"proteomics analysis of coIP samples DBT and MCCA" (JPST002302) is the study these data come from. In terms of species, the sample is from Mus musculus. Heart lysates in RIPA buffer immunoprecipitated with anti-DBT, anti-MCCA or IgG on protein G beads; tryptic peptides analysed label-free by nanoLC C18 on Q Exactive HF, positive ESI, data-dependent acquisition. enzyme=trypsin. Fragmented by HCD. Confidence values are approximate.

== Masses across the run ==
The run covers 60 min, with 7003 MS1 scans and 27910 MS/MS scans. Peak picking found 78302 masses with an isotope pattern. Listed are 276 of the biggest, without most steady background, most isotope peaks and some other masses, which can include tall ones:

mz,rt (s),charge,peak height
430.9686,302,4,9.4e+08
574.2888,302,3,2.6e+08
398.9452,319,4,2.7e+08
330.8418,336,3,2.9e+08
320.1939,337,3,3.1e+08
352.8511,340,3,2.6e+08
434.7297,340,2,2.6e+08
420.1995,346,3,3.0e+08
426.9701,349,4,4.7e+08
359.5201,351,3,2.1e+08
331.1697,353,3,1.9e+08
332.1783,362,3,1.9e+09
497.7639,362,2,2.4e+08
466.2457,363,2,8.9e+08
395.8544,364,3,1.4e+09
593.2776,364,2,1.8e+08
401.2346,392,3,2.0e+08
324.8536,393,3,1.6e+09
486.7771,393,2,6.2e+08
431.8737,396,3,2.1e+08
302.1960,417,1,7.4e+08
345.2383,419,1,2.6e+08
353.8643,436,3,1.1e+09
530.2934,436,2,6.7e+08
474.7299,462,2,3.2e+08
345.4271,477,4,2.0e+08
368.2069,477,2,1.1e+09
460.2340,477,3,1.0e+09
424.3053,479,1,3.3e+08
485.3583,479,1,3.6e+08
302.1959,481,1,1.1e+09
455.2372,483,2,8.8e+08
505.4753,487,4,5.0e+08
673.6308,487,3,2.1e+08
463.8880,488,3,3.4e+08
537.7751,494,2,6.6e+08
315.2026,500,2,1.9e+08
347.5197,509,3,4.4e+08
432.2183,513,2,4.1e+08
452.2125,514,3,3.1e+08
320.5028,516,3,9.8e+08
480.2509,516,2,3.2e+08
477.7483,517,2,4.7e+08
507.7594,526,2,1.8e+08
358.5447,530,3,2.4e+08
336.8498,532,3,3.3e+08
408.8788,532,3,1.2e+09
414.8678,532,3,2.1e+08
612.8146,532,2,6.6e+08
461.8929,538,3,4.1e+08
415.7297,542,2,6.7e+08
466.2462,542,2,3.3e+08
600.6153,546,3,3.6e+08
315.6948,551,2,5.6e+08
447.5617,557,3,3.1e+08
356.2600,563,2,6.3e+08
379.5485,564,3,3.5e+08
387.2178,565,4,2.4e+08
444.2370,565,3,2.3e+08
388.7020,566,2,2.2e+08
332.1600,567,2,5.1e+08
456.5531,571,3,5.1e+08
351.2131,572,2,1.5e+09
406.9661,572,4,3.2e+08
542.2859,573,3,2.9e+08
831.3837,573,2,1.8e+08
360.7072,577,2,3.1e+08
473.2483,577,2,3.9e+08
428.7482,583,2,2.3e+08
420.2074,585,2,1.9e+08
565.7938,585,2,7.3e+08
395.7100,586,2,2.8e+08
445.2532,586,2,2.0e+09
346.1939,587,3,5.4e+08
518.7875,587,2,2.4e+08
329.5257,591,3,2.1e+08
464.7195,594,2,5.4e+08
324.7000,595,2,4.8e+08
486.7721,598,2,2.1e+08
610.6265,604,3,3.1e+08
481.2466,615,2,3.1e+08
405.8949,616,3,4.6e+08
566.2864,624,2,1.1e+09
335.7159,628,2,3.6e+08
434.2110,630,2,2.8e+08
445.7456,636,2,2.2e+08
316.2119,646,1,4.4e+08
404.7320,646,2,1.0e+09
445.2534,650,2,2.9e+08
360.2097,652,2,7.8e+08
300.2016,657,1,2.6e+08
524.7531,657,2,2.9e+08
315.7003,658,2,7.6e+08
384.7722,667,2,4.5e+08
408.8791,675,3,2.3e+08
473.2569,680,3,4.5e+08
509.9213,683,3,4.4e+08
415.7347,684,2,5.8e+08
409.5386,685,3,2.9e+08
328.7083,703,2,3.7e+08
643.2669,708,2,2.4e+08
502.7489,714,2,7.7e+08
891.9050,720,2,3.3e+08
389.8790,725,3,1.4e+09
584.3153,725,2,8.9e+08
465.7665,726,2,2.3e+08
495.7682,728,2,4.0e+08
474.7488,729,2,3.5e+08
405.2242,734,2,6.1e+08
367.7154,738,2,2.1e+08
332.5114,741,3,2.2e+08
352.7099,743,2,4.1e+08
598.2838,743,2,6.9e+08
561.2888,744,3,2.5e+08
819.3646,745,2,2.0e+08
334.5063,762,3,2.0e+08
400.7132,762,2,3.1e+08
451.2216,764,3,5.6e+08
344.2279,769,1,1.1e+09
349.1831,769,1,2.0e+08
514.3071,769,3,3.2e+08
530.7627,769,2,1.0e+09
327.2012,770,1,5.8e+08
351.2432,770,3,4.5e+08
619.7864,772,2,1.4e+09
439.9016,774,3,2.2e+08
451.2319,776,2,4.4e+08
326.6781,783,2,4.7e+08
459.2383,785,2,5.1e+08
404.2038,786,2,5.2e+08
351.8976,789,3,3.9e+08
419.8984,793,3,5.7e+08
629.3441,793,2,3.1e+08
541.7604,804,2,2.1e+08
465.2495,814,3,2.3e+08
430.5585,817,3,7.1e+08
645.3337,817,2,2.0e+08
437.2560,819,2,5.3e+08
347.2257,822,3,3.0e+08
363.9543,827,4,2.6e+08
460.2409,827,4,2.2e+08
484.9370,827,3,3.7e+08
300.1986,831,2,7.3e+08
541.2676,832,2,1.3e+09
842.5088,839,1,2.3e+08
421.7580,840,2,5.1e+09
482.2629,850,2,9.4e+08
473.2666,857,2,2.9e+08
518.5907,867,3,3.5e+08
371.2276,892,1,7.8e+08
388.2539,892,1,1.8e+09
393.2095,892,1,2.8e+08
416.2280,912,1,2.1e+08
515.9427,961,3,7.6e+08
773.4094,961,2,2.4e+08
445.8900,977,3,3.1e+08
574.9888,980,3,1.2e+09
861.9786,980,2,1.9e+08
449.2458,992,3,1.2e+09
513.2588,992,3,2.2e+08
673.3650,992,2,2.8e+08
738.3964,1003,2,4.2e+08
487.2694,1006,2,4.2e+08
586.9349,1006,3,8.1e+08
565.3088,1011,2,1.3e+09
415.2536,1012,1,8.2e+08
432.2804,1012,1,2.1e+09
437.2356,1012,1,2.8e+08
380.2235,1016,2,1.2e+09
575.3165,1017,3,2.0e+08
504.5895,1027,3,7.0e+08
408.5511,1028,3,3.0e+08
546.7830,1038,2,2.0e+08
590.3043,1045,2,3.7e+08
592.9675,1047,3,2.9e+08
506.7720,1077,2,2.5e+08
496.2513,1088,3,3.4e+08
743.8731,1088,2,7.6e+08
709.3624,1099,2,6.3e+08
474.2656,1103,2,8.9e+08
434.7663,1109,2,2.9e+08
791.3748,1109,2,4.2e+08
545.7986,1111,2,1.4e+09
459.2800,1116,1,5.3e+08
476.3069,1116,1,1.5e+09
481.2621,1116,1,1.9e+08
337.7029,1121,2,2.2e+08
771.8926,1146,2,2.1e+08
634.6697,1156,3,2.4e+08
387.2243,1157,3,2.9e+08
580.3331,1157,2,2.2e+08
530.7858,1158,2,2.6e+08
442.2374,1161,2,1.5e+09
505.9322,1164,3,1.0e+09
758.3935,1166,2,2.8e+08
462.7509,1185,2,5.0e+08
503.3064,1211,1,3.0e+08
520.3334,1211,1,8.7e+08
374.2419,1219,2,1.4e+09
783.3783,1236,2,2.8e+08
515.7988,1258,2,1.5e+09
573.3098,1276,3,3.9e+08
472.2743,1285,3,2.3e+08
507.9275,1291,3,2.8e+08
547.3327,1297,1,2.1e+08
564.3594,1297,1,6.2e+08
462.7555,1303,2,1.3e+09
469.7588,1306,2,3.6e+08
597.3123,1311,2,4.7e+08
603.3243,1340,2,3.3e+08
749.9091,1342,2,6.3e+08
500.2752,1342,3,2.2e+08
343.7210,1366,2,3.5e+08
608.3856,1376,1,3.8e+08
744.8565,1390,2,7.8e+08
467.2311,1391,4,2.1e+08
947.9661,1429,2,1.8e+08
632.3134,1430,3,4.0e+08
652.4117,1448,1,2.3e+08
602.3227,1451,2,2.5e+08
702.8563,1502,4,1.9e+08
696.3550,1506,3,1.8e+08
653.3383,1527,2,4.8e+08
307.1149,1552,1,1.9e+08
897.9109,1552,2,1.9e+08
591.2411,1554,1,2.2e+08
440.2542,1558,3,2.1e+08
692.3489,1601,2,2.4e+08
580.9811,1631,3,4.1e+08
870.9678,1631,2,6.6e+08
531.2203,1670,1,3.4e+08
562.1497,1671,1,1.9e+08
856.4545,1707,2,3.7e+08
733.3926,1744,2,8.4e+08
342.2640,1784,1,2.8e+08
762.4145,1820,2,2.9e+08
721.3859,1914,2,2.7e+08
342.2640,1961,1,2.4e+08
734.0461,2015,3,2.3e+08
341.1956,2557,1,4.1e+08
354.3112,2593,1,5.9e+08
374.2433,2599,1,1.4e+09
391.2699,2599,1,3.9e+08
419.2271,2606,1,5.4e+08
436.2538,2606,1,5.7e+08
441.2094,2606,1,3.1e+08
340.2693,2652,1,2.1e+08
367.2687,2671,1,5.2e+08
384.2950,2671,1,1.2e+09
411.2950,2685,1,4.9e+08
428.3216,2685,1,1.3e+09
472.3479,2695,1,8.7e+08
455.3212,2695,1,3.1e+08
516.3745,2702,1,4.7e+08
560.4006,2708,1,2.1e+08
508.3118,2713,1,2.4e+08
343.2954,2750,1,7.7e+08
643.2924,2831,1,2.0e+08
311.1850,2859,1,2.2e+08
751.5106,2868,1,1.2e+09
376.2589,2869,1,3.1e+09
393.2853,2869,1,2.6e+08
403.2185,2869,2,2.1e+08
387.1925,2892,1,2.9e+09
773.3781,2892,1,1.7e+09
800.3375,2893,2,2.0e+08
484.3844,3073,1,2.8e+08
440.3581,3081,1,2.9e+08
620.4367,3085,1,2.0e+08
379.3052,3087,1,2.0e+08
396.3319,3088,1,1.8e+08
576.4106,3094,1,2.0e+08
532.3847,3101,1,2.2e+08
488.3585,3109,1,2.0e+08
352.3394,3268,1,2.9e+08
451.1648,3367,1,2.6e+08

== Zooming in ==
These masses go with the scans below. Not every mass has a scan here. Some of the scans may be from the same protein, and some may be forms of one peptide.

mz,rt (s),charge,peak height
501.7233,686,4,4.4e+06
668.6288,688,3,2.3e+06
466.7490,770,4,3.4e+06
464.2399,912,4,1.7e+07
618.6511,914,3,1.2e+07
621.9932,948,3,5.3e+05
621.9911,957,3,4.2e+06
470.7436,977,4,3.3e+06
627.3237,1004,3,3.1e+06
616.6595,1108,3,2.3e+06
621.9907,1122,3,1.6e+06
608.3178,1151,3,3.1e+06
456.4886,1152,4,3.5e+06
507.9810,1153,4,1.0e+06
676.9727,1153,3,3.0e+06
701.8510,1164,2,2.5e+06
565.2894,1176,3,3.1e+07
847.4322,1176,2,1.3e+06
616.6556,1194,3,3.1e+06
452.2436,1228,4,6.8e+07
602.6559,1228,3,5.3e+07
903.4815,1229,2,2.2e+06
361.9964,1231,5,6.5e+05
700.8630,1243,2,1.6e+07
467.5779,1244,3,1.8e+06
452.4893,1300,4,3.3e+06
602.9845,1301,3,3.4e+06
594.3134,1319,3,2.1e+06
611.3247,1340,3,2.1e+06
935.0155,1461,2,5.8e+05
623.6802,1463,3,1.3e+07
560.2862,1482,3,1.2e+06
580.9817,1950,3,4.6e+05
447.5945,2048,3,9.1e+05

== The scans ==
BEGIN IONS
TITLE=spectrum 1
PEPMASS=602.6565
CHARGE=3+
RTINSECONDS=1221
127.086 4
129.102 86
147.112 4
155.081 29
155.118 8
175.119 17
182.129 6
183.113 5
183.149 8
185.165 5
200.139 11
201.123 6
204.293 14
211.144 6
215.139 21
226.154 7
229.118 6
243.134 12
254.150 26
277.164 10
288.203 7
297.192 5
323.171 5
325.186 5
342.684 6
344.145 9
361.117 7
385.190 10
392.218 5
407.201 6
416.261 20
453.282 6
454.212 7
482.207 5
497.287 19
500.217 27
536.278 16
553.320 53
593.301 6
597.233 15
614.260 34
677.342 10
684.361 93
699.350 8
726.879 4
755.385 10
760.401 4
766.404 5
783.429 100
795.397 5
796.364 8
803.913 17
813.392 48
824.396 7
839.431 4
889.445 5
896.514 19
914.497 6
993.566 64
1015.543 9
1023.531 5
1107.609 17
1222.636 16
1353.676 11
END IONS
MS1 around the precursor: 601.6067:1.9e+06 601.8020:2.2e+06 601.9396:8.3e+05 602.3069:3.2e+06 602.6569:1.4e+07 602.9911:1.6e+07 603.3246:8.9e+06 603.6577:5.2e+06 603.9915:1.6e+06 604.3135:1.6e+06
Ion assignments:
  127.086 int. PG-CO
  155.081 int. PG
  175.119 y1
  182.129 b2-H2O
  183.113 b2-NH3
  183.149 int. PL-CO
  200.139 b2
  211.144 int. PL
  254.150 int. PGV
  277.164 y4++
  288.203 y2
  297.192 b3
  325.186 int. NPL
  342.684 y5++
  361.117 int. MDN
  385.190 int. PGVM
  392.218 y6++
  407.201 b8++
  416.261 y3
  453.282 b5
  497.287 y8++
  500.217 int. PGVMD
  536.278 y14+++
  553.320 y4
  614.260 int. PGVMDN
  677.342 y11++
  684.361 y5
  699.350 b7
  726.879 y12++
  755.385 y13++
  766.404 y6-NH3
  783.429 y6
  796.364 b8-NH3
  803.913 y14++
  813.392 b8
  839.431 y15++
  896.514 y7
  993.566 y8
  1023.531 b10
  1107.609 y9
  1222.636 y10
  1353.676 y11
Candidate peptides:
1. KAPGVMDNPLVMHQLR [0.99]
Source protein: Myosin-6 (Myh6, Q02566)

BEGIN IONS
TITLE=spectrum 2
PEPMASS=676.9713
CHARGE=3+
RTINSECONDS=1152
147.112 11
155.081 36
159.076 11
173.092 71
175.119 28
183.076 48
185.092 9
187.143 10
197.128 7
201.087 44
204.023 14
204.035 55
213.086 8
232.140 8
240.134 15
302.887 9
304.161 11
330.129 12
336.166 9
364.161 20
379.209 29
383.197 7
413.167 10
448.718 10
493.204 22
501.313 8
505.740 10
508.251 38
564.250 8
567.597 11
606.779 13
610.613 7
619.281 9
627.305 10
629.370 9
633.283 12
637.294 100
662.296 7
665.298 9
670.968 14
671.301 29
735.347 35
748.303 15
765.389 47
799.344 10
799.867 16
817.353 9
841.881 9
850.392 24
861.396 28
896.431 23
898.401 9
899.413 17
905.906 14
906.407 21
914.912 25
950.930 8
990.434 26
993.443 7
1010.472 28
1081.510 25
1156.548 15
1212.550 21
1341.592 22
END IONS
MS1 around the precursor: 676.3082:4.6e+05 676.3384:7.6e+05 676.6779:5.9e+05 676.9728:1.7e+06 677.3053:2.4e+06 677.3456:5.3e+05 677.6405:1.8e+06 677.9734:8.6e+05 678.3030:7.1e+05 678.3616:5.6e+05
Ion assignments:
  173.092 a2
  175.119 y1
  183.076 b2-H2O
  201.087 b2
  232.140 y2
  330.129 b3
  379.209 y3
  383.197 y6++
  413.167 b4-H2O
  448.718 y7++
  505.740 y8++
  508.251 y4
  606.779 y10++
  619.281 y5-H2O
  637.294 y5
  662.296 y11-H2O++
  670.968 precursor-H2O+++
  671.301 y11++
  735.347 y12++
  765.389 y6
  799.344 b7-H2O
  799.867 y13++
  817.353 b7
  841.881 y14-NH3++
  850.392 y14++
  896.431 y7
  905.906 y15-H2O++
  906.407 y15-NH3++
  914.912 y15++
  993.443 y8-NH3
  1010.472 y8
  1081.510 y9
  1212.550 y10
  1341.592 y11
Candidate peptides:
1. (ac)-SAETEKEMANMKEEFGR [0.99]
Source protein: Myosin-6 (Myh6, Q02566)

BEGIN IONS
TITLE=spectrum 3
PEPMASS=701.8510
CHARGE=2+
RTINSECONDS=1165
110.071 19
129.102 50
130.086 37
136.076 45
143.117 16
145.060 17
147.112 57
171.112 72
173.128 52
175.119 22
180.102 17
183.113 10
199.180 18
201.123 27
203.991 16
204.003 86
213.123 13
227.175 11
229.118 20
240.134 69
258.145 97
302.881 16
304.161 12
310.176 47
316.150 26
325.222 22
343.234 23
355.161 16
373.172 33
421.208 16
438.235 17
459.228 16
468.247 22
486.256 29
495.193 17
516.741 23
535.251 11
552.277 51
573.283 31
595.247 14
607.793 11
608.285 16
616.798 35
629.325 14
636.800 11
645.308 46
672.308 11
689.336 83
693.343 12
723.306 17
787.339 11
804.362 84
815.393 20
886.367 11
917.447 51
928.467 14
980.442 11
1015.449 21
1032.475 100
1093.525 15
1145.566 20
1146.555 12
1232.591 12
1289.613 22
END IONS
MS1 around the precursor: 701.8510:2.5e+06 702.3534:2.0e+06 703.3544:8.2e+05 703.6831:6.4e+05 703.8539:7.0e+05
Ion assignments:
  110.071 imm(H)
  129.102 y1-H2O
  130.086 y1-NH3
  136.076 imm(Y)
  143.117 a2
  145.060 int. GS
  147.112 y1
  171.112 b2
  173.128 int. SL-CO
  183.113 int. SL-H2O
  201.123 int. SL
  229.118 int. LD
  240.134 b3-H2O
  258.145 b3
  310.176 y2
  316.150 int. SLD
  373.172 int. GSLD
  421.208 y3-NH3
  438.235 y3
  459.228 y7++
  468.247 b5-H2O
  486.256 b5
  495.193 int. DHNQ
  516.741 y8++
  535.251 y4-NH3
  552.277 y4
  573.283 y9++
  607.793 y10-H2O++
  608.285 y10-NH3++
  616.798 y10++
  636.800 y11-NH3++
  645.308 y11++
  672.308 y5-NH3
  689.336 y5
  693.343 precursor-NH3++
  787.339 y6-NH3
  804.362 y6
  917.447 y7
  1015.449 y8-NH3
  1032.475 y8
  1093.525 b10
  1145.566 y9
  1232.591 y10
  1289.613 y11
Candidate peptides:
1. LGSLDIDHNQYK [0.99]
Source protein: Myosin-6 (Myh6, Q02566) (or a close relative)

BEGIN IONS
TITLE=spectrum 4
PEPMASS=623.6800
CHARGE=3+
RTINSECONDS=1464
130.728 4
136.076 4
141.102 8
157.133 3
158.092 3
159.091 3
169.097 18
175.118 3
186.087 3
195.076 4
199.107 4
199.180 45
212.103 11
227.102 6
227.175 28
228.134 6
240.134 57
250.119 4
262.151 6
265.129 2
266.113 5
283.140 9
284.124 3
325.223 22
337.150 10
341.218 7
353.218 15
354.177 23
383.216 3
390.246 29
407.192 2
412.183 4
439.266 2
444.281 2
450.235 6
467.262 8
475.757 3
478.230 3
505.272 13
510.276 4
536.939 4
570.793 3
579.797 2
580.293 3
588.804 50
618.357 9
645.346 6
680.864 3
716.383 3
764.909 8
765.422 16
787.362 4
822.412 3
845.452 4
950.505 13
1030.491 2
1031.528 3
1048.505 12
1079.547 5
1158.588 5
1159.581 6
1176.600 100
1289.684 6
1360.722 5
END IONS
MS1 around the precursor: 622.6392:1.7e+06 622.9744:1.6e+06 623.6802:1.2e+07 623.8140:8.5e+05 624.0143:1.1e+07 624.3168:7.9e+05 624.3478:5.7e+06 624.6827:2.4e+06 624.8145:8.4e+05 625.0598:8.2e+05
Ion assignments:
  141.102 int. PA-CO
  158.092 int. GQ-CO
  169.097 int. PA
  186.087 int. GQ
  199.107 int. PE-CO
  199.180 a2
  212.103 int. NP
  227.102 int. PE
  227.175 b2
  228.134 int. LN
  240.134 int. PAA
  266.113 int. PEG-H2O
  283.140 int. NPA
  284.124 int. PEG
  341.218 b3
  353.218 int. PAAI
  354.177 int. NPAA
  383.216 y6++
  390.246 y3
  412.183 int. PEGQ
  475.757 y8++
  505.272 y4
  510.276 y14+++
  579.797 y10-H2O++
  580.293 y10-NH3++
  588.804 y10++
  618.357 y5
  645.346 y11++
  680.864 y12++
  716.383 y13++
  764.909 y14++
  765.422 y6
  950.505 y8
  1079.547 y9
  1158.588 y10-H2O
  1159.581 y10-NH3
  1176.600 y10
  1289.684 y11
  1360.722 y12
Candidate peptides:
1. ILNPAAIPEGQFIDSRK [0.99]
Source protein: Myosin-6 (Myh6, Q02566) (or a close relative)

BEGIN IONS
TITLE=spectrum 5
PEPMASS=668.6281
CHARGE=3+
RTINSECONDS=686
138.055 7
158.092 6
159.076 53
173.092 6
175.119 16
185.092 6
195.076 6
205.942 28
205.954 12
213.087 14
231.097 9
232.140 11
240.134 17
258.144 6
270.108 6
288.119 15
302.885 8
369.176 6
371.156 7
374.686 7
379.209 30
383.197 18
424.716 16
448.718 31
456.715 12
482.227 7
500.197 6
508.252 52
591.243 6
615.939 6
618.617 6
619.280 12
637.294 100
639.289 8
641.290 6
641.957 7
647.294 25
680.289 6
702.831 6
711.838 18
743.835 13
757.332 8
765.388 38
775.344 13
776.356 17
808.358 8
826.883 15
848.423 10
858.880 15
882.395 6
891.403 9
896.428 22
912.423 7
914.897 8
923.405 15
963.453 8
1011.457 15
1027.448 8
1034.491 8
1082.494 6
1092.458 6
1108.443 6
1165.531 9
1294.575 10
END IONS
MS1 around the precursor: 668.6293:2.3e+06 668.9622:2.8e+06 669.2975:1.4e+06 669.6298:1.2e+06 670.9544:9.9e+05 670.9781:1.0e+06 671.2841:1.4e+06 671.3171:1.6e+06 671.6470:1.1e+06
Compared with scan 2, this peptide measures about 25.03 Da lighter. The peaks in common include scan 2's y2, y3, y4, y5, y6, y6++, y7 and y7++.
Ion assignments:
  158.092 y1-NH3
  159.076 b2
  175.119 y1
  213.087 int. ET-H2O
  231.097 int. ET
  232.140 y2
  240.134 int. EK-H2O
  258.144 int. EK
  270.108 b3-H2O
  288.119 b3
  371.156 b4-H2O
  374.686 y6-NH3++
  379.209 y3
  383.197 y6++
  448.718 y7++
  500.197 b5-H2O
  508.252 y4
  615.939 y15+++
  619.280 y5-H2O
  637.294 y5
  647.294 precursor-CH4SO+++
  711.838 y12-CH4SO++
  743.835 y12++
  757.332 b7-H2O
  765.388 y6
  775.344 b7
  776.356 y13-CH4SO++
  808.358 y13++
  826.883 y14-CH4SO++
  858.880 y14++
  891.403 y15-CH4SO++
  896.428 y7
  914.897 y15-NH3++
  923.405 y15++
  1011.457 y8
  1082.494 y9
  1108.443 b10
  1165.531 y10-CH4SO
  1294.575 y11-CH4SO
Candidate peptides:
1. SAETEKEM(ox)AN(deam)MKEEFGR [0.99]
Source protein: Myosin-6 (Myh6, Q02566)

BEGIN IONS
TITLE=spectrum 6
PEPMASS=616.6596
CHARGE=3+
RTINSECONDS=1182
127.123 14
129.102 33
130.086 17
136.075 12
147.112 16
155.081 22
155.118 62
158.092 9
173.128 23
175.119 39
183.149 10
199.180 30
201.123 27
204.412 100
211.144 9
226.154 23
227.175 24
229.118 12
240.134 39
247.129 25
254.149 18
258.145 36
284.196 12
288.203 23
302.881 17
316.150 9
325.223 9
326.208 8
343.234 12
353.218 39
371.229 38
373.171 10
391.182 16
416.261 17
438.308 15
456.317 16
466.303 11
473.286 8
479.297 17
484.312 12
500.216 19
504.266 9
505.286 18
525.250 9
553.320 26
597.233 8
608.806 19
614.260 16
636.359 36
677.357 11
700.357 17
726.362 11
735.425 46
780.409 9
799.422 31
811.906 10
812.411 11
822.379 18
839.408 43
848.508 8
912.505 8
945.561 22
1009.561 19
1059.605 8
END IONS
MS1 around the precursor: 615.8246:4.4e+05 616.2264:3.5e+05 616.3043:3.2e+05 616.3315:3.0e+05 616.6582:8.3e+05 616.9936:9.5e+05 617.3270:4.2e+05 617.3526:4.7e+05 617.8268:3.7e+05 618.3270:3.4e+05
Relative to scan 1, the neutral mass is about 42.01 Da heavier. Shared peaks include scan 1's y1, y2, y3 and y4.
Ion assignments:
  127.123 a1
  155.118 b1
  158.092 y1-NH3
  175.119 y1
  226.154 b2
  254.149 int. PGV
  288.203 y2
  416.261 y3
  473.286 y8-CH4SO++
  479.297 b5
  500.216 int. PGVMD
  505.286 y8++
  553.320 y4
  614.260 int. PGVMDN
  636.359 y5-CH4SO
  700.357 y5
  726.362 y12-NH3++
  735.425 y6-CH4SO
  799.422 y6
  811.906 y14++
  812.411 y14++ M+1
  822.379 b8-NH3
  839.408 b8
  848.508 y7-CH4SO
  912.505 y7
  945.561 y8-CH4SO
  1009.561 y8
  1059.605 y9-CH4SO
Candidate peptides:
1. (+26)-KAPGVMDNPLVM(ox)HQLR [0.85]
Source protein: Myosin-6 (Myh6, Q02566)

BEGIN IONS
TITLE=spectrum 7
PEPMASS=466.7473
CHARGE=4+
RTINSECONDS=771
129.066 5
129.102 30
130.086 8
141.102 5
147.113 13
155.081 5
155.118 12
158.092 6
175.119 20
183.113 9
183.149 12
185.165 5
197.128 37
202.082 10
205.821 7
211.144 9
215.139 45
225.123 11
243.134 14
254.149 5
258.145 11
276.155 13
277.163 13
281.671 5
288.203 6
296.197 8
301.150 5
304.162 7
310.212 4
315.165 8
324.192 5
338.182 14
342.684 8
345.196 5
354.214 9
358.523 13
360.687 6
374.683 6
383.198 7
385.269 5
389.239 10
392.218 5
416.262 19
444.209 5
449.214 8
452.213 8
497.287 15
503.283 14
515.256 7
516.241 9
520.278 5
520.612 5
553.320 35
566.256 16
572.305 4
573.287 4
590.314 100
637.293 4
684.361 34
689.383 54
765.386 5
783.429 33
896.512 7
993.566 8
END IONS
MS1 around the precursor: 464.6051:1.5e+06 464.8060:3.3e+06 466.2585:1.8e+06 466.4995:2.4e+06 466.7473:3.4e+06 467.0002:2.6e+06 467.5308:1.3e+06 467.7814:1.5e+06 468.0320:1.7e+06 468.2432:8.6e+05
Relative to scan 6, the neutral mass is about 16.00 Da heavier. Recurring here: that scan's y1, y2, y3 and y4.
Ion assignments:
  158.092 y1-NH3
  175.119 y1
  225.123 b2-NH3
  254.149 int. PGV
  277.163 y4++
  288.203 y2
  310.212 int. PLV
  342.684 y5++
  392.218 y6++
  416.262 y3
  497.287 y8++
  553.320 y4
  684.361 y5
  783.429 y6
  896.512 y7
  993.566 y8
Candidate peptides:
1. K(ac)APGVM(ox)DNPLVMHQLR [0.50]
2. (ac)-KAPGVM(ox)DNPLVMHQLR [0.45]
The site of the modification is ambiguous.
Source protein: Myosin-6 (Myh6, Q02566)

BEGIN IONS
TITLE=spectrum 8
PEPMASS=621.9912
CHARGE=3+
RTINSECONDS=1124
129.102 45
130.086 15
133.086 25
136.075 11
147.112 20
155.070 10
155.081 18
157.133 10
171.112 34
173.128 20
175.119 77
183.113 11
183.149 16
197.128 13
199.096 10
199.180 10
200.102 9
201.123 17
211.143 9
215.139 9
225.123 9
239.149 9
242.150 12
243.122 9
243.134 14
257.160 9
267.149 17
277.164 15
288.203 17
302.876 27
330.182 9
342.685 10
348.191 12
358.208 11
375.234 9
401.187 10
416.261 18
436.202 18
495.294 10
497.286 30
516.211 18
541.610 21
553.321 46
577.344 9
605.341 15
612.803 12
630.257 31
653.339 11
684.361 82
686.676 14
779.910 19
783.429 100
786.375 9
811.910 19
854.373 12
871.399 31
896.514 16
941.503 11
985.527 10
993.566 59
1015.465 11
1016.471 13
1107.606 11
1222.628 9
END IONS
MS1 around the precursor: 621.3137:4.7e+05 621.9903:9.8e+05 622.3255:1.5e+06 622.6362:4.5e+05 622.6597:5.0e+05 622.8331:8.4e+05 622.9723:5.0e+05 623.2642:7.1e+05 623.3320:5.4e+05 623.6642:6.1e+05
Compared with scan 6, the neutral mass is about 15.99 Da heavier. The peaks in common include that scan's y1, y2, y3, y4 and y14++. Moved by the same mass: scan 6's b1 to 171.112, b2 to 242.150, b5 to 495.294.
Ion assignments:
  155.081 int. PG
  171.112 b1
  175.119 y1
  183.149 int. PL-CO
  211.143 int. PL
  225.123 b2-NH3
  242.150 b2
  277.164 y4++
  288.203 y2
  342.685 y5++
  401.187 int. PGVM(ox)
  416.261 y3
  436.202 b8++
  495.294 b5
  497.286 y8++
  516.211 int. PGVM(ox)D
  541.610 y14+++
  553.321 y4
  630.257 int. PGVM(ox)DN
  684.361 y5
  779.910 y14-CH4SO++
  783.429 y6
  811.910 y14++
  854.373 b8-NH3
  871.399 b8
  896.514 y7
  993.566 y8
  1107.606 y9
  1222.628 y10
Candidate peptides:
1. (ac)-KAPGVM(ox)DNPLVMHQLR [0.99]
Source protein: Myosin-6 (Myh6, Q02566)

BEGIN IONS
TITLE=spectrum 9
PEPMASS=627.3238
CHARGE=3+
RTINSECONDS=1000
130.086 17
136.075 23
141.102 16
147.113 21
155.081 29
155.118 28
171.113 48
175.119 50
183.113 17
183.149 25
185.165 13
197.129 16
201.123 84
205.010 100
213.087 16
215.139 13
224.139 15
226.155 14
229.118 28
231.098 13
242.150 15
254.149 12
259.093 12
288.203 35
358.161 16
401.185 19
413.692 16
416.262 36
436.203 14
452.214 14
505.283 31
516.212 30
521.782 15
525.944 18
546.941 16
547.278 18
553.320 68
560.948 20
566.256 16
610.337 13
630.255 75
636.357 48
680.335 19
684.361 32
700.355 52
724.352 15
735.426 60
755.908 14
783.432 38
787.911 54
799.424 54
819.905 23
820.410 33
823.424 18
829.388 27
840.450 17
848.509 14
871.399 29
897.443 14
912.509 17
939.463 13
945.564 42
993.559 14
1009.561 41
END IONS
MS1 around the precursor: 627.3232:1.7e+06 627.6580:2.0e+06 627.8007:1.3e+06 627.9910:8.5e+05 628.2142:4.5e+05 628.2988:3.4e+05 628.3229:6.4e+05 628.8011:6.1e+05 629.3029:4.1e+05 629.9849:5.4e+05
Against scan 8, this peptide measures about 16.00 Da heavier. The peaks in common include scan 8's b1, b2, b8, b8++, y1, y2, y3 and y4. Shifted by that mass, divided by the ion's charge: that scan's y5 to 700.355, y6 to 799.424, y7 to 912.509, y8 to 1009.561, y8++ to 505.283.
Ion assignments:
  171.113 b1
  175.119 y1
  224.139 b2-H2O
  242.150 b2
  254.149 int. PGV
  288.203 y2
  401.185 int. PGVM(ox)
  416.262 y3
  436.203 b8++
  505.283 y8++
  516.212 int. PGVM(ox)D
  546.941 y14+++
  547.278 y14+++ M+1
  553.320 y4
  630.255 int. PGVM(ox)DN
  636.357 y5-CH4SO
  700.355 y5
  735.426 y6-CH4SO
  787.911 y14-CH4SO++
  799.424 y6
  819.905 y14++
  820.410 y14++ M+1
  848.509 y7-CH4SO
  871.399 b8
  912.509 y7
  945.564 y8-CH4SO
  1009.561 y8
Candidate peptides:
1. (ac)-KAPGVM(ox)DNPLVM(ox)HQLR [0.98]
Source protein: Myosin-6 (Myh6, Q02566)

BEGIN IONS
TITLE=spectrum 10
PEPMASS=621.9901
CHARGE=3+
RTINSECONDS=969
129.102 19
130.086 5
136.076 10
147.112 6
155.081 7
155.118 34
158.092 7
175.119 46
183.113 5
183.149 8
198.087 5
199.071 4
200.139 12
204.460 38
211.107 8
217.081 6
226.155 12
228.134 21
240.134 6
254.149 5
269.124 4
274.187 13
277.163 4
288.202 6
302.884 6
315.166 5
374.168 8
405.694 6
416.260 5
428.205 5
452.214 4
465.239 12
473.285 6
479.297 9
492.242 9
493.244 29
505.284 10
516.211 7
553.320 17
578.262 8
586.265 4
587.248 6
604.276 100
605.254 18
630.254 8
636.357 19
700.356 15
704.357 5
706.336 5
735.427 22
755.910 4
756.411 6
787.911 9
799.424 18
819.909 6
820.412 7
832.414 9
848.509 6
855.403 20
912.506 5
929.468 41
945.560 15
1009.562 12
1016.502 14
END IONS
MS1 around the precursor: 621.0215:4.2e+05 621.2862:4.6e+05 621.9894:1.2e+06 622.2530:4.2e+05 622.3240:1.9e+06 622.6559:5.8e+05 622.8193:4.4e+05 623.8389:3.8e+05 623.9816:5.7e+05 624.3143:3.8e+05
The same precursor as scan 8, but 3 min earlier. A modification may sit on another residue here, which would move the fragments between the two sites. The peaks in common include that scan's y1, y2, y3, y4 and y4++.
Ion assignments:
  158.092 y1-NH3
  175.119 y1
  254.149 int. PGV
  277.163 y4++
  288.202 y2
  416.260 y3
  428.205 b8++
  473.285 y8-CH4SO++
  505.284 y8++
  553.320 y4
  636.357 y5-CH4SO
  700.356 y5
  735.427 y6-CH4SO
  799.424 y6
  848.509 y7-CH4SO
  855.403 b8
  912.506 y7
  945.560 y8-CH4SO
  1009.562 y8
Candidate peptides:
1. (ac)-KAPGVMDNPLVM(ox)HQLR [0.65]
2. K(ac)APGVMDNPLVM(ox)HQLR [0.30]
The site of the modification is ambiguous.
Source protein: Myosin-6 (Myh6, Q02566)

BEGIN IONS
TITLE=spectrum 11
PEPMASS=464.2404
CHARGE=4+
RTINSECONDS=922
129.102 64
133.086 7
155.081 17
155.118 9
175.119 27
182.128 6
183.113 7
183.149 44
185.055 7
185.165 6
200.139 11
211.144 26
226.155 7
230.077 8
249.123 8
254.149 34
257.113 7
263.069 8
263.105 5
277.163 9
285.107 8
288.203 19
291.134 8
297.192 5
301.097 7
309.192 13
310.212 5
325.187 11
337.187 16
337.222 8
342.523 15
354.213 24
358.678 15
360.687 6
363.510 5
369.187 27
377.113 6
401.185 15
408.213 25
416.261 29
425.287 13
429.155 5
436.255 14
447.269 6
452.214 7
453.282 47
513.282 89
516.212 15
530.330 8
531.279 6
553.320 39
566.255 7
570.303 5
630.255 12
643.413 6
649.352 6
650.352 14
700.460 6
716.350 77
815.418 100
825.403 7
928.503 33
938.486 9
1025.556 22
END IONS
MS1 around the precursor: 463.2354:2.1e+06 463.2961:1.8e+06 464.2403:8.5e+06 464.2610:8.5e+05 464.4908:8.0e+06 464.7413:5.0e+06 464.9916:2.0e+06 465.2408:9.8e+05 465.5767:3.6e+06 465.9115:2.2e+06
Compared with scan 6, this peptide measures about 5.98 Da heavier. The peaks in common include scan 6's y1, y2, y3 and y4.
Ion assignments:
  155.081 int. PG
  175.119 y1
  182.128 b2-H2O
  183.113 b2-NH3
  183.149 int. PL-CO
  200.139 b2
  211.144 int. PL
  230.077 int. DN
  254.149 int. PGV
  263.069 int. M(ox)D
  263.105 int. VM(diox)
  277.163 y4++
  288.203 y2
  297.192 b3
  301.097 int. M(diox)H
  310.212 int. PLV
  325.187 int. NPL
  337.187 b4-NH3
  342.523 y8+++
  354.213 b4
  358.678 y5++
  377.113 int. M(ox)DN
  401.185 int. PGVM(ox)
  408.213 y6++
  416.261 y3
  425.287 a5
  429.155 int. M(diox)HQ
  436.255 b5-NH3
  453.282 b5
  513.282 y8++
  516.212 int. PGVM(ox)D
  553.320 y4
  570.303 y9++
  630.255 int. PGVM(ox)DN
  716.350 y5
  815.418 y6
  928.503 y7
  1025.556 y8
Candidate peptides:
1. KAPGVM(ox)DNPLVM(diox)HQLR [0.90]
Source protein: Myosin-6 (Myh6, Q02566)

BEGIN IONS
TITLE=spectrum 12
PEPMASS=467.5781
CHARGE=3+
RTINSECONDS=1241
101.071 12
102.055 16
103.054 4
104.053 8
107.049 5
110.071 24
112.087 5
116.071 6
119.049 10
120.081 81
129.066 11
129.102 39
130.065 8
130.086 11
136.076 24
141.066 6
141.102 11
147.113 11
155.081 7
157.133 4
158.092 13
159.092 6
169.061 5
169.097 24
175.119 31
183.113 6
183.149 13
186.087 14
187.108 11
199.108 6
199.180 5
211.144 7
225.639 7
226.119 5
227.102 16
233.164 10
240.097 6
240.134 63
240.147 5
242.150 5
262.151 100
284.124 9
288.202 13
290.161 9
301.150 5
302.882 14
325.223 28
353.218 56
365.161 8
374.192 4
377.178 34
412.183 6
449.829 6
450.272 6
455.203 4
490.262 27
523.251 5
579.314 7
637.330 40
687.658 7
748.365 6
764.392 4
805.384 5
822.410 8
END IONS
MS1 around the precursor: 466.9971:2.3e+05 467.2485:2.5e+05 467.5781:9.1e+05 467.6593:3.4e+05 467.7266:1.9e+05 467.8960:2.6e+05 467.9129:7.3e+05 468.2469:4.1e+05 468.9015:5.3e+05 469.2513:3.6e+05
Ion assignments:
  101.071 imm(Q)
  102.055 imm(E)
  112.087 imm(R-NH3)
  120.081 imm(F)
  141.102 a2
  158.092 y1-NH3
  169.097 b2
  175.119 y1
  183.149 int. IP-CO
  186.087 int. GQ
  199.108 int. PE-CO
  211.144 int. IP
  227.102 int. PE
  240.134 b3
  262.151 y2
  284.124 int. PEG
  325.223 a4
  353.218 b4
  374.192 y6-H2O++
  377.178 y3
  412.183 int. PEGQ
  450.272 b5
  490.262 y4
  579.314 b6
  637.330 y5
  748.365 y6-NH3
  764.392 b8
  805.384 y7-NH3
  822.410 y7
Candidate peptides:
1. PAAIPEGQFIDSR [0.99]
Source protein: Myosin-6 (Myh6, Q02566) (or a close relative)

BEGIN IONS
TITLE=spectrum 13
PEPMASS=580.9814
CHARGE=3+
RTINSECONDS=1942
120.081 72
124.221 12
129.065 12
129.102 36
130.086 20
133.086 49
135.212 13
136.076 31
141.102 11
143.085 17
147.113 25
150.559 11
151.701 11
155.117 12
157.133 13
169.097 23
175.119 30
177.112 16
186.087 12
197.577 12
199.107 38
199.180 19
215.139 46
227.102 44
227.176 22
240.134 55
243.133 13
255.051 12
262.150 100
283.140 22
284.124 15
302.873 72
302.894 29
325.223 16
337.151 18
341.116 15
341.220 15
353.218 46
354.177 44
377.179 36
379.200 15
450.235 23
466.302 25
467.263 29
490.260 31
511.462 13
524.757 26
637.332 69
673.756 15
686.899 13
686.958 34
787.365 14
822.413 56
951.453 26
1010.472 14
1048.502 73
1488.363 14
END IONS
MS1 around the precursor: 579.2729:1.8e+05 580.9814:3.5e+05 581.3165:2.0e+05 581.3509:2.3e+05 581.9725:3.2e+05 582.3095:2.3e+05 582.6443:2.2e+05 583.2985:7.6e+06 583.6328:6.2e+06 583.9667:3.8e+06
Against scan 4, this peptide measures about 128.10 Da lighter. The peaks in common include that scan's b2 and b3. Moved by the same mass: scan 4's y3 to 262.150 (y2 here), y4 to 377.179 (y3 here), y5 to 490.260 (y4 here), y6 to 637.332 (y5 here), y8 to 822.413 (y7 here).
Ion assignments:
  120.081 imm(F)
  175.119 y1
  199.180 a2
  227.176 b2
  240.134 int. PAA
  262.150 y2
  283.140 int. NPA
  284.124 int. PEG
  341.220 b3
  353.218 int. PAAI
  354.177 int. NPAA
  377.179 y3
  490.260 y4
  524.757 y9++
  637.332 y5
  822.413 y7
  951.453 y8
  1048.502 y9
Candidate peptides:
1. ILNPAAIPEGQFIDSR [0.99]
Source protein: Myosin-6 (Myh6, Q02566) (or a close relative)

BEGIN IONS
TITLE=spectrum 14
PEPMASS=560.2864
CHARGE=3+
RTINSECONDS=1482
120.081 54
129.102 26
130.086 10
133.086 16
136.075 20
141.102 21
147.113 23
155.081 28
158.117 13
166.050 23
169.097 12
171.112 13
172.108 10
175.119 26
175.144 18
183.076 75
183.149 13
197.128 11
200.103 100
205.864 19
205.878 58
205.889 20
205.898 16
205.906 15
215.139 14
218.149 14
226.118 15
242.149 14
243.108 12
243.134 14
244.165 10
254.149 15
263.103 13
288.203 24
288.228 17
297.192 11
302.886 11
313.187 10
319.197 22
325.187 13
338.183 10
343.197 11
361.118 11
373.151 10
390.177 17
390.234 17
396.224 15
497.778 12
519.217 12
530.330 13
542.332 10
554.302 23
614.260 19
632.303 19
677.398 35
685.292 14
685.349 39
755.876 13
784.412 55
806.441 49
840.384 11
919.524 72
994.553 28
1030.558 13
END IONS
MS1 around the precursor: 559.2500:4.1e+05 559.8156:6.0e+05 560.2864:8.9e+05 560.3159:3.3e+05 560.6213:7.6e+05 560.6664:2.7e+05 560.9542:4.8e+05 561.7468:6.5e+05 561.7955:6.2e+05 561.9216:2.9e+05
Ion assignments:
  141.102 a2
  169.097 b2
  175.119 y1
  226.118 b3
  254.149 int. PGV
  288.203 y2
  297.192 a4
  325.187 b4
  361.118 int. MDN
  497.778 y8++
  554.302 y4
  614.260 int. PGVMDN
  685.292 b7
  685.349 y5
  755.876 y13++
  784.412 y6
  994.553 y8
Candidate peptides:
1. APGVMDNPLVMHQ(deam)LR [0.98]
Source protein: Myosin-6 (Myh6, Q02566)

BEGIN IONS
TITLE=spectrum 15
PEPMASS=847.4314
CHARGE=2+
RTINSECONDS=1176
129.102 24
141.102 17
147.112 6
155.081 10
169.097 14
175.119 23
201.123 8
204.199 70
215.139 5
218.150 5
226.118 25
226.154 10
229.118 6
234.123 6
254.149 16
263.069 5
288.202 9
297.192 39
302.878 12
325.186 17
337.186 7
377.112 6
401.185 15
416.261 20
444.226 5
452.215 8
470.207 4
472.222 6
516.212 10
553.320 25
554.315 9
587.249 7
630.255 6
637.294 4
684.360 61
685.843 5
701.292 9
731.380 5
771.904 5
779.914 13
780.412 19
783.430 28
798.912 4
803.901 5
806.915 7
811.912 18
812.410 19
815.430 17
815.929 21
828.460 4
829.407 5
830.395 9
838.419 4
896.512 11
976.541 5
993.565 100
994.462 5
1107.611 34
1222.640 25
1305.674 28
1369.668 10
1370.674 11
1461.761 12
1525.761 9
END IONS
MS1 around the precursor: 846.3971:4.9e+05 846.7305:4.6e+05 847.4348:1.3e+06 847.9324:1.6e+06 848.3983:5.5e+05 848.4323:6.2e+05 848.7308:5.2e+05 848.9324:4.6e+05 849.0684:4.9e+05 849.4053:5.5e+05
Against scan 14, the neutral mass is about 15.01 Da heavier. Recurring here: that scan's b2, b3, b4, y1 and y2.
Ion assignments:
  141.102 a2
  155.081 int. PG
  169.097 b2
  175.119 y1
  226.118 b3
  254.149 int. PGV
  263.069 int. M(ox)D
  288.202 y2
  297.192 a4
  325.186 b4
  377.112 int. M(ox)DN
  401.185 int. PGVM(ox)
  416.261 y3
  444.226 a5
  472.222 b5
  516.212 int. PGVM(ox)D
  553.320 y4
  587.249 b6
  630.255 int. PGVM(ox)DN
  637.294 b7-CH4SO
  684.360 y5
  701.292 b7
  779.914 y14-CH4SO++
  780.412 y14-CH4SO++ M+1
  783.430 y6
  811.912 y14++
  812.410 y14++ M+1
  815.430 precursor-CH4SO++
  815.929 precursor-CH4SO++ M+1
  838.419 precursor-H2O++
  896.512 y7
  976.541 y8-NH3
  993.565 y8
  1107.611 y9
  1222.640 y10
  1305.674 y11-CH4SO
  1369.668 y11
  1370.674 y11 M+1
  1461.761 y13-CH4SO
  1525.761 y13
Candidate peptides:
1. APGVM(ox)DNPLVMHQLR [0.99]
Source protein: Myosin-6 (Myh6, Q02566)

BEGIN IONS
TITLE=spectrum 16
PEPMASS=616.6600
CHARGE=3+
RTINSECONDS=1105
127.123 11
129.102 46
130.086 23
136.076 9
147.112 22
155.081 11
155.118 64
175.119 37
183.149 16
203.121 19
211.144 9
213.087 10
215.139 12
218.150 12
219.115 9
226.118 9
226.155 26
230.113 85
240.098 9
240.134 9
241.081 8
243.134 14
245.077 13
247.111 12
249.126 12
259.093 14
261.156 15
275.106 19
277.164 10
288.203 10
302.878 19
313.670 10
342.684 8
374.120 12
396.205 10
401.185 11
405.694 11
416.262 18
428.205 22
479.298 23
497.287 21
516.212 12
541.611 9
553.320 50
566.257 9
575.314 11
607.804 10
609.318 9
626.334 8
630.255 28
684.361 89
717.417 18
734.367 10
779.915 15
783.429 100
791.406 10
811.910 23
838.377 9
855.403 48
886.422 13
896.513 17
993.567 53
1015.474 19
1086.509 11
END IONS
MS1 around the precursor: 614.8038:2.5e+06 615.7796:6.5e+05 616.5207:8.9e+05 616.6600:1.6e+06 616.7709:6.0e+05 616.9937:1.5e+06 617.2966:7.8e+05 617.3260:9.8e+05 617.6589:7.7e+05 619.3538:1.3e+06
Relative to scan 8, the neutral mass is about 15.99 Da lighter. Recurring here: scan 8's y4, y4++, y5, y5++, y6, y7, y8 and y8++. Shifted by that mass, divided by the ion's charge: scan 8's b8 to 855.403, b8++ to 428.205.
Ion assignments:
  175.119 y1
  226.118 int. APG
  277.164 y4++
  288.203 y2
  313.670 b6++
  342.684 y5++
  416.262 y3
  428.205 b8++
  497.287 y8++
  553.320 y4
  626.334 b6
  684.361 y5
  783.429 y6
  838.377 b8-NH3
  855.403 b8
  896.513 y7
  993.567 y8
Candidate peptides:
1. (ac)-KAPGVMDNPLVMHQLR [0.95]
2. K(ac)APGVMDNPLVMHQLR [0.05]
The site of the modification is ambiguous.
Source protein: Myosin-6 (Myh6, Q02566)

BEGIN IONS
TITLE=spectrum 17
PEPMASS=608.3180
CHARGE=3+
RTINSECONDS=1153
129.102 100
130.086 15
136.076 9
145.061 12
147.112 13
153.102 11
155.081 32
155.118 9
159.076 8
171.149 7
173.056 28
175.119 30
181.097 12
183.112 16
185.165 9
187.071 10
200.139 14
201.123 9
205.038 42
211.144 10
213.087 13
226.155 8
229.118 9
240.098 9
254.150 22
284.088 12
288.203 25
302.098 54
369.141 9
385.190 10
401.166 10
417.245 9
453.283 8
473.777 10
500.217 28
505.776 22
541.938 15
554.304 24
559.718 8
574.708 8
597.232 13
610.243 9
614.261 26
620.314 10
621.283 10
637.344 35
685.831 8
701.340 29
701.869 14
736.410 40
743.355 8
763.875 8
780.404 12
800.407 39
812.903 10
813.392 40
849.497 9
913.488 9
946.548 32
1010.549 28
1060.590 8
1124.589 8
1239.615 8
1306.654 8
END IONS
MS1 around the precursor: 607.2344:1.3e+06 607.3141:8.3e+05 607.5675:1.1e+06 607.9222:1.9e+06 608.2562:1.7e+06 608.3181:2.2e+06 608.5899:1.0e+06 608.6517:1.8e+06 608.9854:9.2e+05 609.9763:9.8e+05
Against scan 1, this peptide measures about 16.98 Da heavier. Shared peaks include that scan's b2, b5, b8, y1 and y2. Moved by the same mass, divided by the ion's charge: scan 1's y5 to 701.340, y6 to 800.407, y7 to 913.488, y8 to 1010.549, y8++ to 505.776.
Ion assignments:
  175.119 y1
  183.112 b2-NH3
  200.139 b2
  254.150 int. PGV
  288.203 y2
  385.190 int. PGVM
  417.245 y3
  453.283 b5
  473.777 y8-CH4SO++
  500.217 int. PGVMD
  505.776 y8++
  541.938 y14+++
  554.304 y4
  614.261 int. PGVMDN
  620.314 y10++
  637.344 y5-CH4SO
  685.831 y11++
  701.340 y5
  736.410 y6-CH4SO
  763.875 y13++
  800.407 y6
  813.392 b8
  849.497 y7-CH4SO
  913.488 y7
  946.548 y8-CH4SO
  1010.549 y8
  1060.590 y9-CH4SO
  1124.589 y9
  1239.615 y10
  1306.654 y11-CH4SO
Candidate peptides:
1. KAPGVMDNPLVM(ox)HQ(deam)LR [0.99]
Source protein: Myosin-6 (Myh6, Q02566)

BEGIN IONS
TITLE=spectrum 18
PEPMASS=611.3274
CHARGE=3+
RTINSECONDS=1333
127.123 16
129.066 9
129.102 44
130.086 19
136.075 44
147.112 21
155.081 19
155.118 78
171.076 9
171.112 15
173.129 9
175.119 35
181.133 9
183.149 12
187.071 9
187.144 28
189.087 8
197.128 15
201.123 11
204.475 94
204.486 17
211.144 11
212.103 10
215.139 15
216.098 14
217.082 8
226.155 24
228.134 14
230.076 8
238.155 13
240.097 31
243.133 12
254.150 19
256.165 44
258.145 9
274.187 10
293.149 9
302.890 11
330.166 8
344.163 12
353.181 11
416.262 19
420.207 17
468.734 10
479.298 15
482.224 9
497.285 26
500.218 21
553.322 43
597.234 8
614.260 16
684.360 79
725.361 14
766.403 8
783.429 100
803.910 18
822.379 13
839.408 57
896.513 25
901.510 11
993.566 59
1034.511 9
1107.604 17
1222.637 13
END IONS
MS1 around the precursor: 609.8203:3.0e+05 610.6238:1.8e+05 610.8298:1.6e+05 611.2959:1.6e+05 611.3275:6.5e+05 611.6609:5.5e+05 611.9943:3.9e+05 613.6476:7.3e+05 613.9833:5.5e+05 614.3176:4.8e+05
Compared with scan 6, the neutral mass is about 16.00 Da lighter. Recurring here: scan 6's b1, b2, b5, b8, y1, y3 and y4. Shifted by that mass, divided by the ion's charge: that scan's y5 to 684.360, y6 to 783.429, y7 to 896.513, y8 to 993.566, y8++ to 497.285.
Ion assignments:
  127.123 a1
  155.081 int. PG
  155.118 b1
  175.119 y1
  183.149 int. PL-CO
  211.144 int. PL
  212.103 int. NP
  226.155 b2
  230.076 int. DN
  254.150 int. PGV
  416.262 y3
  420.207 b8++
  468.734 b9++
  479.298 b5
  497.285 y8++
  500.218 int. PGVMD
  553.322 y4
  614.260 int. PGVMDN
  684.360 y5
  725.361 b7
  766.403 y6-NH3
  783.429 y6
  803.910 y14++
  822.379 b8-NH3
  839.408 b8
  896.513 y7
  993.566 y8
  1107.604 y9
  1222.637 y10
Candidate peptides:
1. (+26)-KAPGVMDNPLVMHQLR [0.80]
Source protein: Myosin-6 (Myh6, Q02566), if the peptide is right

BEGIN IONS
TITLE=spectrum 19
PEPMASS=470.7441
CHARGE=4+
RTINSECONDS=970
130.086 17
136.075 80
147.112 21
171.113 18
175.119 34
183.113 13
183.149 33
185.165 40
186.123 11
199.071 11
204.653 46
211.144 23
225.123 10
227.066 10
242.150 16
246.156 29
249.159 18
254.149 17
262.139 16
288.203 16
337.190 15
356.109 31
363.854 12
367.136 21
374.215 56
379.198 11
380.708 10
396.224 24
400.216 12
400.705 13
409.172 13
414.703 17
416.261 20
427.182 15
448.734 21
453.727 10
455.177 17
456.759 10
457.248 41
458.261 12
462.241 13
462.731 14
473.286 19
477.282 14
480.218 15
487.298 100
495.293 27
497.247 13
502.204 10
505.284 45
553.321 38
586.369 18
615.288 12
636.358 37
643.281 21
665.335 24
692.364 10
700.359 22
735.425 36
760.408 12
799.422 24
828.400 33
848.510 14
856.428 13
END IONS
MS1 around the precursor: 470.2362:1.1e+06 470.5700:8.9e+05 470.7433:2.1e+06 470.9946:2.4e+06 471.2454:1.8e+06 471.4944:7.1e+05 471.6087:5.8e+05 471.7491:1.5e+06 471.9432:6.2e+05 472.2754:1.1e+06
The same neutral mass as scan 9, in a different charge state and at about the same time. Shared peaks include scan 9's b2, y1, y2, y3, y4, y5, y6 and y8++.
Ion assignments:
  171.113 b1
  175.119 y1
  225.123 b2-NH3
  242.150 b2
  254.149 int. PGV
  288.203 y2
  337.190 y8+++
  379.198 b4-NH3
  396.224 b4
  400.216 y6++
  416.261 y3
  456.759 y7++
  457.248 int. PLVM(ox)
  473.286 y8-CH4SO++
  477.282 b5-H2O
  495.293 b5
  505.284 y8++
  553.321 y4
  636.358 y5-CH4SO
  700.359 y5
  735.425 y6-CH4SO
  799.422 y6
  848.510 y7-CH4SO
Candidate peptides:
1. (ac)-KAPGVM(ox)DNPLVM(ox)HQLR [0.90]
2. K(ac)APGVM(ox)DNPLVM(ox)HQLR [0.10]
The site of the modification is ambiguous.
Source protein: Myosin-6 (Myh6, Q02566)

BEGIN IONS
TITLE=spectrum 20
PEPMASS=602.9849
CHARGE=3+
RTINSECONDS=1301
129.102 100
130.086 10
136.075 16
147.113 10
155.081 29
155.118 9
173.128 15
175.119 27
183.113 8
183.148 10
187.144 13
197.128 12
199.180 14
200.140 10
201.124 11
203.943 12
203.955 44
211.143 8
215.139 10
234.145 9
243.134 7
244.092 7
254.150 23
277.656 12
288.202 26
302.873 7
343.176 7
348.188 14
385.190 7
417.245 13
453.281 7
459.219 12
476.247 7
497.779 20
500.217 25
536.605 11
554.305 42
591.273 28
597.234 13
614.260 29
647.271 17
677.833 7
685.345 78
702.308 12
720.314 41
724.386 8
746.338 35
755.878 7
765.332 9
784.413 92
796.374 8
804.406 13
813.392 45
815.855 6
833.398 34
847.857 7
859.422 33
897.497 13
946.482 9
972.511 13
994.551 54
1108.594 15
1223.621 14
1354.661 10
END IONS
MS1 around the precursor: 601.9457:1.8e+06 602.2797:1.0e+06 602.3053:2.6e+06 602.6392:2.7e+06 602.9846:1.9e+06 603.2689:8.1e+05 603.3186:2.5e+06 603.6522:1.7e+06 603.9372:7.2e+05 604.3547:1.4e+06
Against scan 1, the neutral mass is about 0.99 Da heavier. Shared peaks include scan 1's b2, b5, b8, y1 and y2. Moved by the same mass, divided by the ion's charge: that scan's y3 to 417.245, y4 to 554.305, y4++ to 277.656, y5 to 685.345, y5++ to 343.176.
Ion assignments:
  155.081 int. PG
  175.119 y1
  183.113 b2-NH3
  183.148 int. PL-CO
  200.140 b2
  211.143 int. PL
  215.139 int. Q(deam)L-CO
  243.134 int. Q(deam)L
  254.150 int. PGV
  277.656 y4++
  288.202 y2
  343.176 y5++
  385.190 int. PGVM
  417.245 y3
  453.281 b5
  497.779 y8++
  500.217 int. PGVMD
  536.605 y14+++
  554.305 y4
  614.260 int. PGVMDN
  677.833 y11++
  685.345 y5
  755.878 y13++
  784.413 y6
  804.406 y14++
  813.392 b8
  897.497 y7
  994.551 y8
  1108.594 y9
  1223.621 y10
  1354.661 y11
Candidate peptides:
1. KAPGVMDNPLVMHQ(deam)LR [0.99]
Source protein: Myosin-6 (Myh6, Q02566)

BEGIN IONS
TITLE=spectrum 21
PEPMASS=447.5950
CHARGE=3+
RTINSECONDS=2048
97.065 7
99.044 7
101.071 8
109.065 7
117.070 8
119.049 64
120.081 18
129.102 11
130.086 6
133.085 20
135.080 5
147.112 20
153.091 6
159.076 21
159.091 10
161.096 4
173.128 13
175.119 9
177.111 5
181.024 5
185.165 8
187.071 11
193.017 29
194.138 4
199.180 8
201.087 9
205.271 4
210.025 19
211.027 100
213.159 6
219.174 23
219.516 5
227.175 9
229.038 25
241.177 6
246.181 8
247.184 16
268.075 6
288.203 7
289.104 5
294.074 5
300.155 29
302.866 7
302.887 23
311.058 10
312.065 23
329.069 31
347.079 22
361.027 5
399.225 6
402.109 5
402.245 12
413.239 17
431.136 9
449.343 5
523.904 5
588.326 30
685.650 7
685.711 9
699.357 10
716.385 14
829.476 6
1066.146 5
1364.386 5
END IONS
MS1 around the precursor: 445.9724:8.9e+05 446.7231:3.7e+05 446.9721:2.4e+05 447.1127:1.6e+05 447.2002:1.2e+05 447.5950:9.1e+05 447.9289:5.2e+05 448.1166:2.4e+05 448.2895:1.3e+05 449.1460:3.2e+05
Ion assignments:
  101.071 imm(Q)
  159.076 a2
  159.091 imm(W)
  175.119 y1
  187.071 b2
  288.203 y2
  300.155 b3
  402.245 y3
  413.239 b4
  588.326 y4
  699.357 y5-NH3
  716.385 y5
  829.476 y6
Candidate peptides:
1. DALLVIQWNIR [0.99]
Source protein: Myosin-6 (Myh6, Q02566)

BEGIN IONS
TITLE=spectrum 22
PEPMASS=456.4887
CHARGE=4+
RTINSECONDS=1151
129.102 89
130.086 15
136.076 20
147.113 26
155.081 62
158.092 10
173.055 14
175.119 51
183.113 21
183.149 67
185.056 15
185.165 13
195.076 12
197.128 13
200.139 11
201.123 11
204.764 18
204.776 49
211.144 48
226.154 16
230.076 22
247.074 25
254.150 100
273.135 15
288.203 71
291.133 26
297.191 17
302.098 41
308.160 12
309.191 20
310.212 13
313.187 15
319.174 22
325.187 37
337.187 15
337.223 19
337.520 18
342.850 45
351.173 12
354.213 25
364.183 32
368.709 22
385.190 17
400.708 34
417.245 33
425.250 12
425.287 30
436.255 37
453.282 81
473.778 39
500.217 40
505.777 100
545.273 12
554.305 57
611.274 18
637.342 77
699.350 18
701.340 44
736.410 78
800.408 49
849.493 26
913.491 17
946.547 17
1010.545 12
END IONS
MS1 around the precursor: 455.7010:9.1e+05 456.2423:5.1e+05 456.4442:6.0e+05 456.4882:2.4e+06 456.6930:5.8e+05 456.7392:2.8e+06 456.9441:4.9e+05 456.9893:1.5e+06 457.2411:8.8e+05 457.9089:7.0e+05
Same neutral mass as scan 17, in a different charge state and at about the same time. The peaks in common include scan 17's y2, y3, y4, y5, y6, y7, y8 and y8++.
Ion assignments:
  158.092 y1-NH3
  175.119 y1
  183.113 b2-NH3
  200.139 b2
  254.150 int. PGV
  288.203 y2
  297.191 b3
  310.212 int. PLV
  319.174 y5-CH4SO++
  325.187 int. NPL
  337.187 b4-NH3
  337.520 y8+++
  351.173 y5++
  354.213 b4
  368.709 y6-CH4SO++
  385.190 int. PGVM
  400.708 y6++
  417.245 y3
  425.287 a5
  436.255 b5-NH3
  453.282 b5
  473.778 y8-CH4SO++
  500.217 int. PGVMD
  505.777 y8++
  554.305 y4
  637.342 y5-CH4SO
  699.350 b7
  701.340 y5
  736.410 y6-CH4SO
  800.408 y6
  849.493 y7-CH4SO
  913.491 y7
  946.547 y8-CH4SO
  1010.545 y8
Candidate peptides:
1. KAPGVMDNPLVM(ox)HQ(deam)LR [0.99]
Source protein: Myosin-6 (Myh6, Q02566)

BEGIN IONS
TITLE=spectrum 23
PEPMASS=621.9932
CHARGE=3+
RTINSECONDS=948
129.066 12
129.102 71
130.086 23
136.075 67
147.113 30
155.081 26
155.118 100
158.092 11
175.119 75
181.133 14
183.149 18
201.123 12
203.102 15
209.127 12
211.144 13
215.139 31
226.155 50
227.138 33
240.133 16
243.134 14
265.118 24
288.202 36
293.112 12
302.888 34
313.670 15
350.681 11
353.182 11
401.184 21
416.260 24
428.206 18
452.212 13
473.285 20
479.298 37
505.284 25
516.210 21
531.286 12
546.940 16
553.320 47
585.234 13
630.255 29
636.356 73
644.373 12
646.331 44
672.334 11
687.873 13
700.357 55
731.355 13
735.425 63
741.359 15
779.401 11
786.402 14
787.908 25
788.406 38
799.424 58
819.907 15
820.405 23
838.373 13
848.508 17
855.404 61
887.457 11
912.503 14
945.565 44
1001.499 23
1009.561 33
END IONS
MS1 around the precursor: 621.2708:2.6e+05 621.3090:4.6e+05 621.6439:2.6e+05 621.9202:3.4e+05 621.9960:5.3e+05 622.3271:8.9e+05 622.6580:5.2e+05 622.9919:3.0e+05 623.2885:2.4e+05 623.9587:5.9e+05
Same precursor as scan 8, but 3 min earlier. A modification may sit on another residue here, which would move the fragments between the two sites. Recurring here: scan 8's y1, y2, y3 and y4.
Ion assignments:
  158.092 y1-NH3
  175.119 y1
  288.202 y2
  313.670 b6++
  350.681 y5++
  416.260 y3
  428.206 b8++
  473.285 y8-CH4SO++
  505.284 y8++
  553.320 y4
  636.356 y5-CH4SO
  700.357 y5
  735.425 y6-CH4SO
  741.359 b7
  799.424 y6
  838.373 b8-NH3
  848.508 y7-CH4SO
  855.404 b8
  912.503 y7
  945.565 y8-CH4SO
  1009.561 y8
Candidate peptides:
1. (ac)-KAPGVMDNPLVM(ox)HQLR [0.95]
Source protein: Myosin-6 (Myh6, Q02566)

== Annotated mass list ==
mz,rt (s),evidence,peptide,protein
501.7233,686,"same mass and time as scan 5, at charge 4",SAETEKEM(ox)AN(deam)MKEEFGR,Myh6
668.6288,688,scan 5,SAETEKEM(ox)AN(deam)MKEEFGR,Myh6
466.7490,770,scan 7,K(ac)APGVM(ox)DNPLVMHQLR (site uncertain),Myh6
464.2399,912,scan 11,KAPGVM(ox)DNPLVM(diox)HQLR,Myh6
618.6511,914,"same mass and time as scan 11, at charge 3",KAPGVM(ox)DNPLVM(diox)HQLR,Myh6
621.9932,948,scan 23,(ac)-KAPGVMDNPLVM(ox)HQLR,Myh6
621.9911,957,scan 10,(ac)-KAPGVMDNPLVM(ox)HQLR (site uncertain),Myh6
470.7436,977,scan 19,(ac)-KAPGVM(ox)DNPLVM(ox)HQLR (site uncertain),Myh6
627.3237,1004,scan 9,(ac)-KAPGVM(ox)DNPLVM(ox)HQLR,Myh6
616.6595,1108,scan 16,(ac)-KAPGVMDNPLVMHQLR (site uncertain),Myh6
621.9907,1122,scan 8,(ac)-KAPGVM(ox)DNPLVMHQLR,Myh6
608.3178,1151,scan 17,KAPGVMDNPLVM(ox)HQ(deam)LR,Myh6
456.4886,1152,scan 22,KAPGVMDNPLVM(ox)HQ(deam)LR,Myh6
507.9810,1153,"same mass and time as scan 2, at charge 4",(ac)-SAETEKEMANMKEEFGR,Myh6
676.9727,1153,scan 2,(ac)-SAETEKEMANMKEEFGR,Myh6
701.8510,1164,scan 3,LGSLDIDHNQYK,Myh6 (or a close relative)
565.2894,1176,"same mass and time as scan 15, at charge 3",APGVM(ox)DNPLVMHQLR,Myh6
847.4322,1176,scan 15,APGVM(ox)DNPLVMHQLR,Myh6
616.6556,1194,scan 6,(+26)-KAPGVMDNPLVM(ox)HQLR,Myh6
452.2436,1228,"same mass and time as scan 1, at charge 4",KAPGVMDNPLVMHQLR,Myh6
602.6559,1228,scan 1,KAPGVMDNPLVMHQLR,Myh6
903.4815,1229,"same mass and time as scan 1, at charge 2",KAPGVMDNPLVMHQLR,Myh6
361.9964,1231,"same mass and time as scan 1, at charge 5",KAPGVMDNPLVMHQLR,Myh6
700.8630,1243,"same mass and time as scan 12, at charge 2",PAAIPEGQFIDSR,Myh6 (or a close relative)
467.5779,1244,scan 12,PAAIPEGQFIDSR,Myh6 (or a close relative)
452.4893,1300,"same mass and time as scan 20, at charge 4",KAPGVMDNPLVMHQ(deam)LR,Myh6
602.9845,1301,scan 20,KAPGVMDNPLVMHQ(deam)LR,Myh6
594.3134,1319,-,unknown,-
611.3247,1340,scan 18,(+26)-KAPGVMDNPLVMHQLR (uncertain),"Myh6, if the peptide is right"
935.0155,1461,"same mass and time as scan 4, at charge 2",ILNPAAIPEGQFIDSRK,Myh6 (or a close relative)
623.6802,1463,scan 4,ILNPAAIPEGQFIDSRK,Myh6 (or a close relative)
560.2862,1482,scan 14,APGVMDNPLVMHQ(deam)LR,Myh6
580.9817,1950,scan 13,ILNPAAIPEGQFIDSR,Myh6 (or a close relative)
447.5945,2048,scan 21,DALLVIQWNIR,Myh6

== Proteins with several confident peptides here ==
- Scans 1, 2, 3, 4, 5, 6, 7, 8, 9, 10, 11, 12, 13, 14, 15, 16, 17, 19, 20, 21, 22 and 23: 8 peptides of Myosin-6 (Myh6, Q02566). These scans cover residues 681-696, 726-742, 748-759, 811-821 and 844-860 of its 1938 residues. 4 of the peptides could also come from a close relative. Scan 18 may belong here too.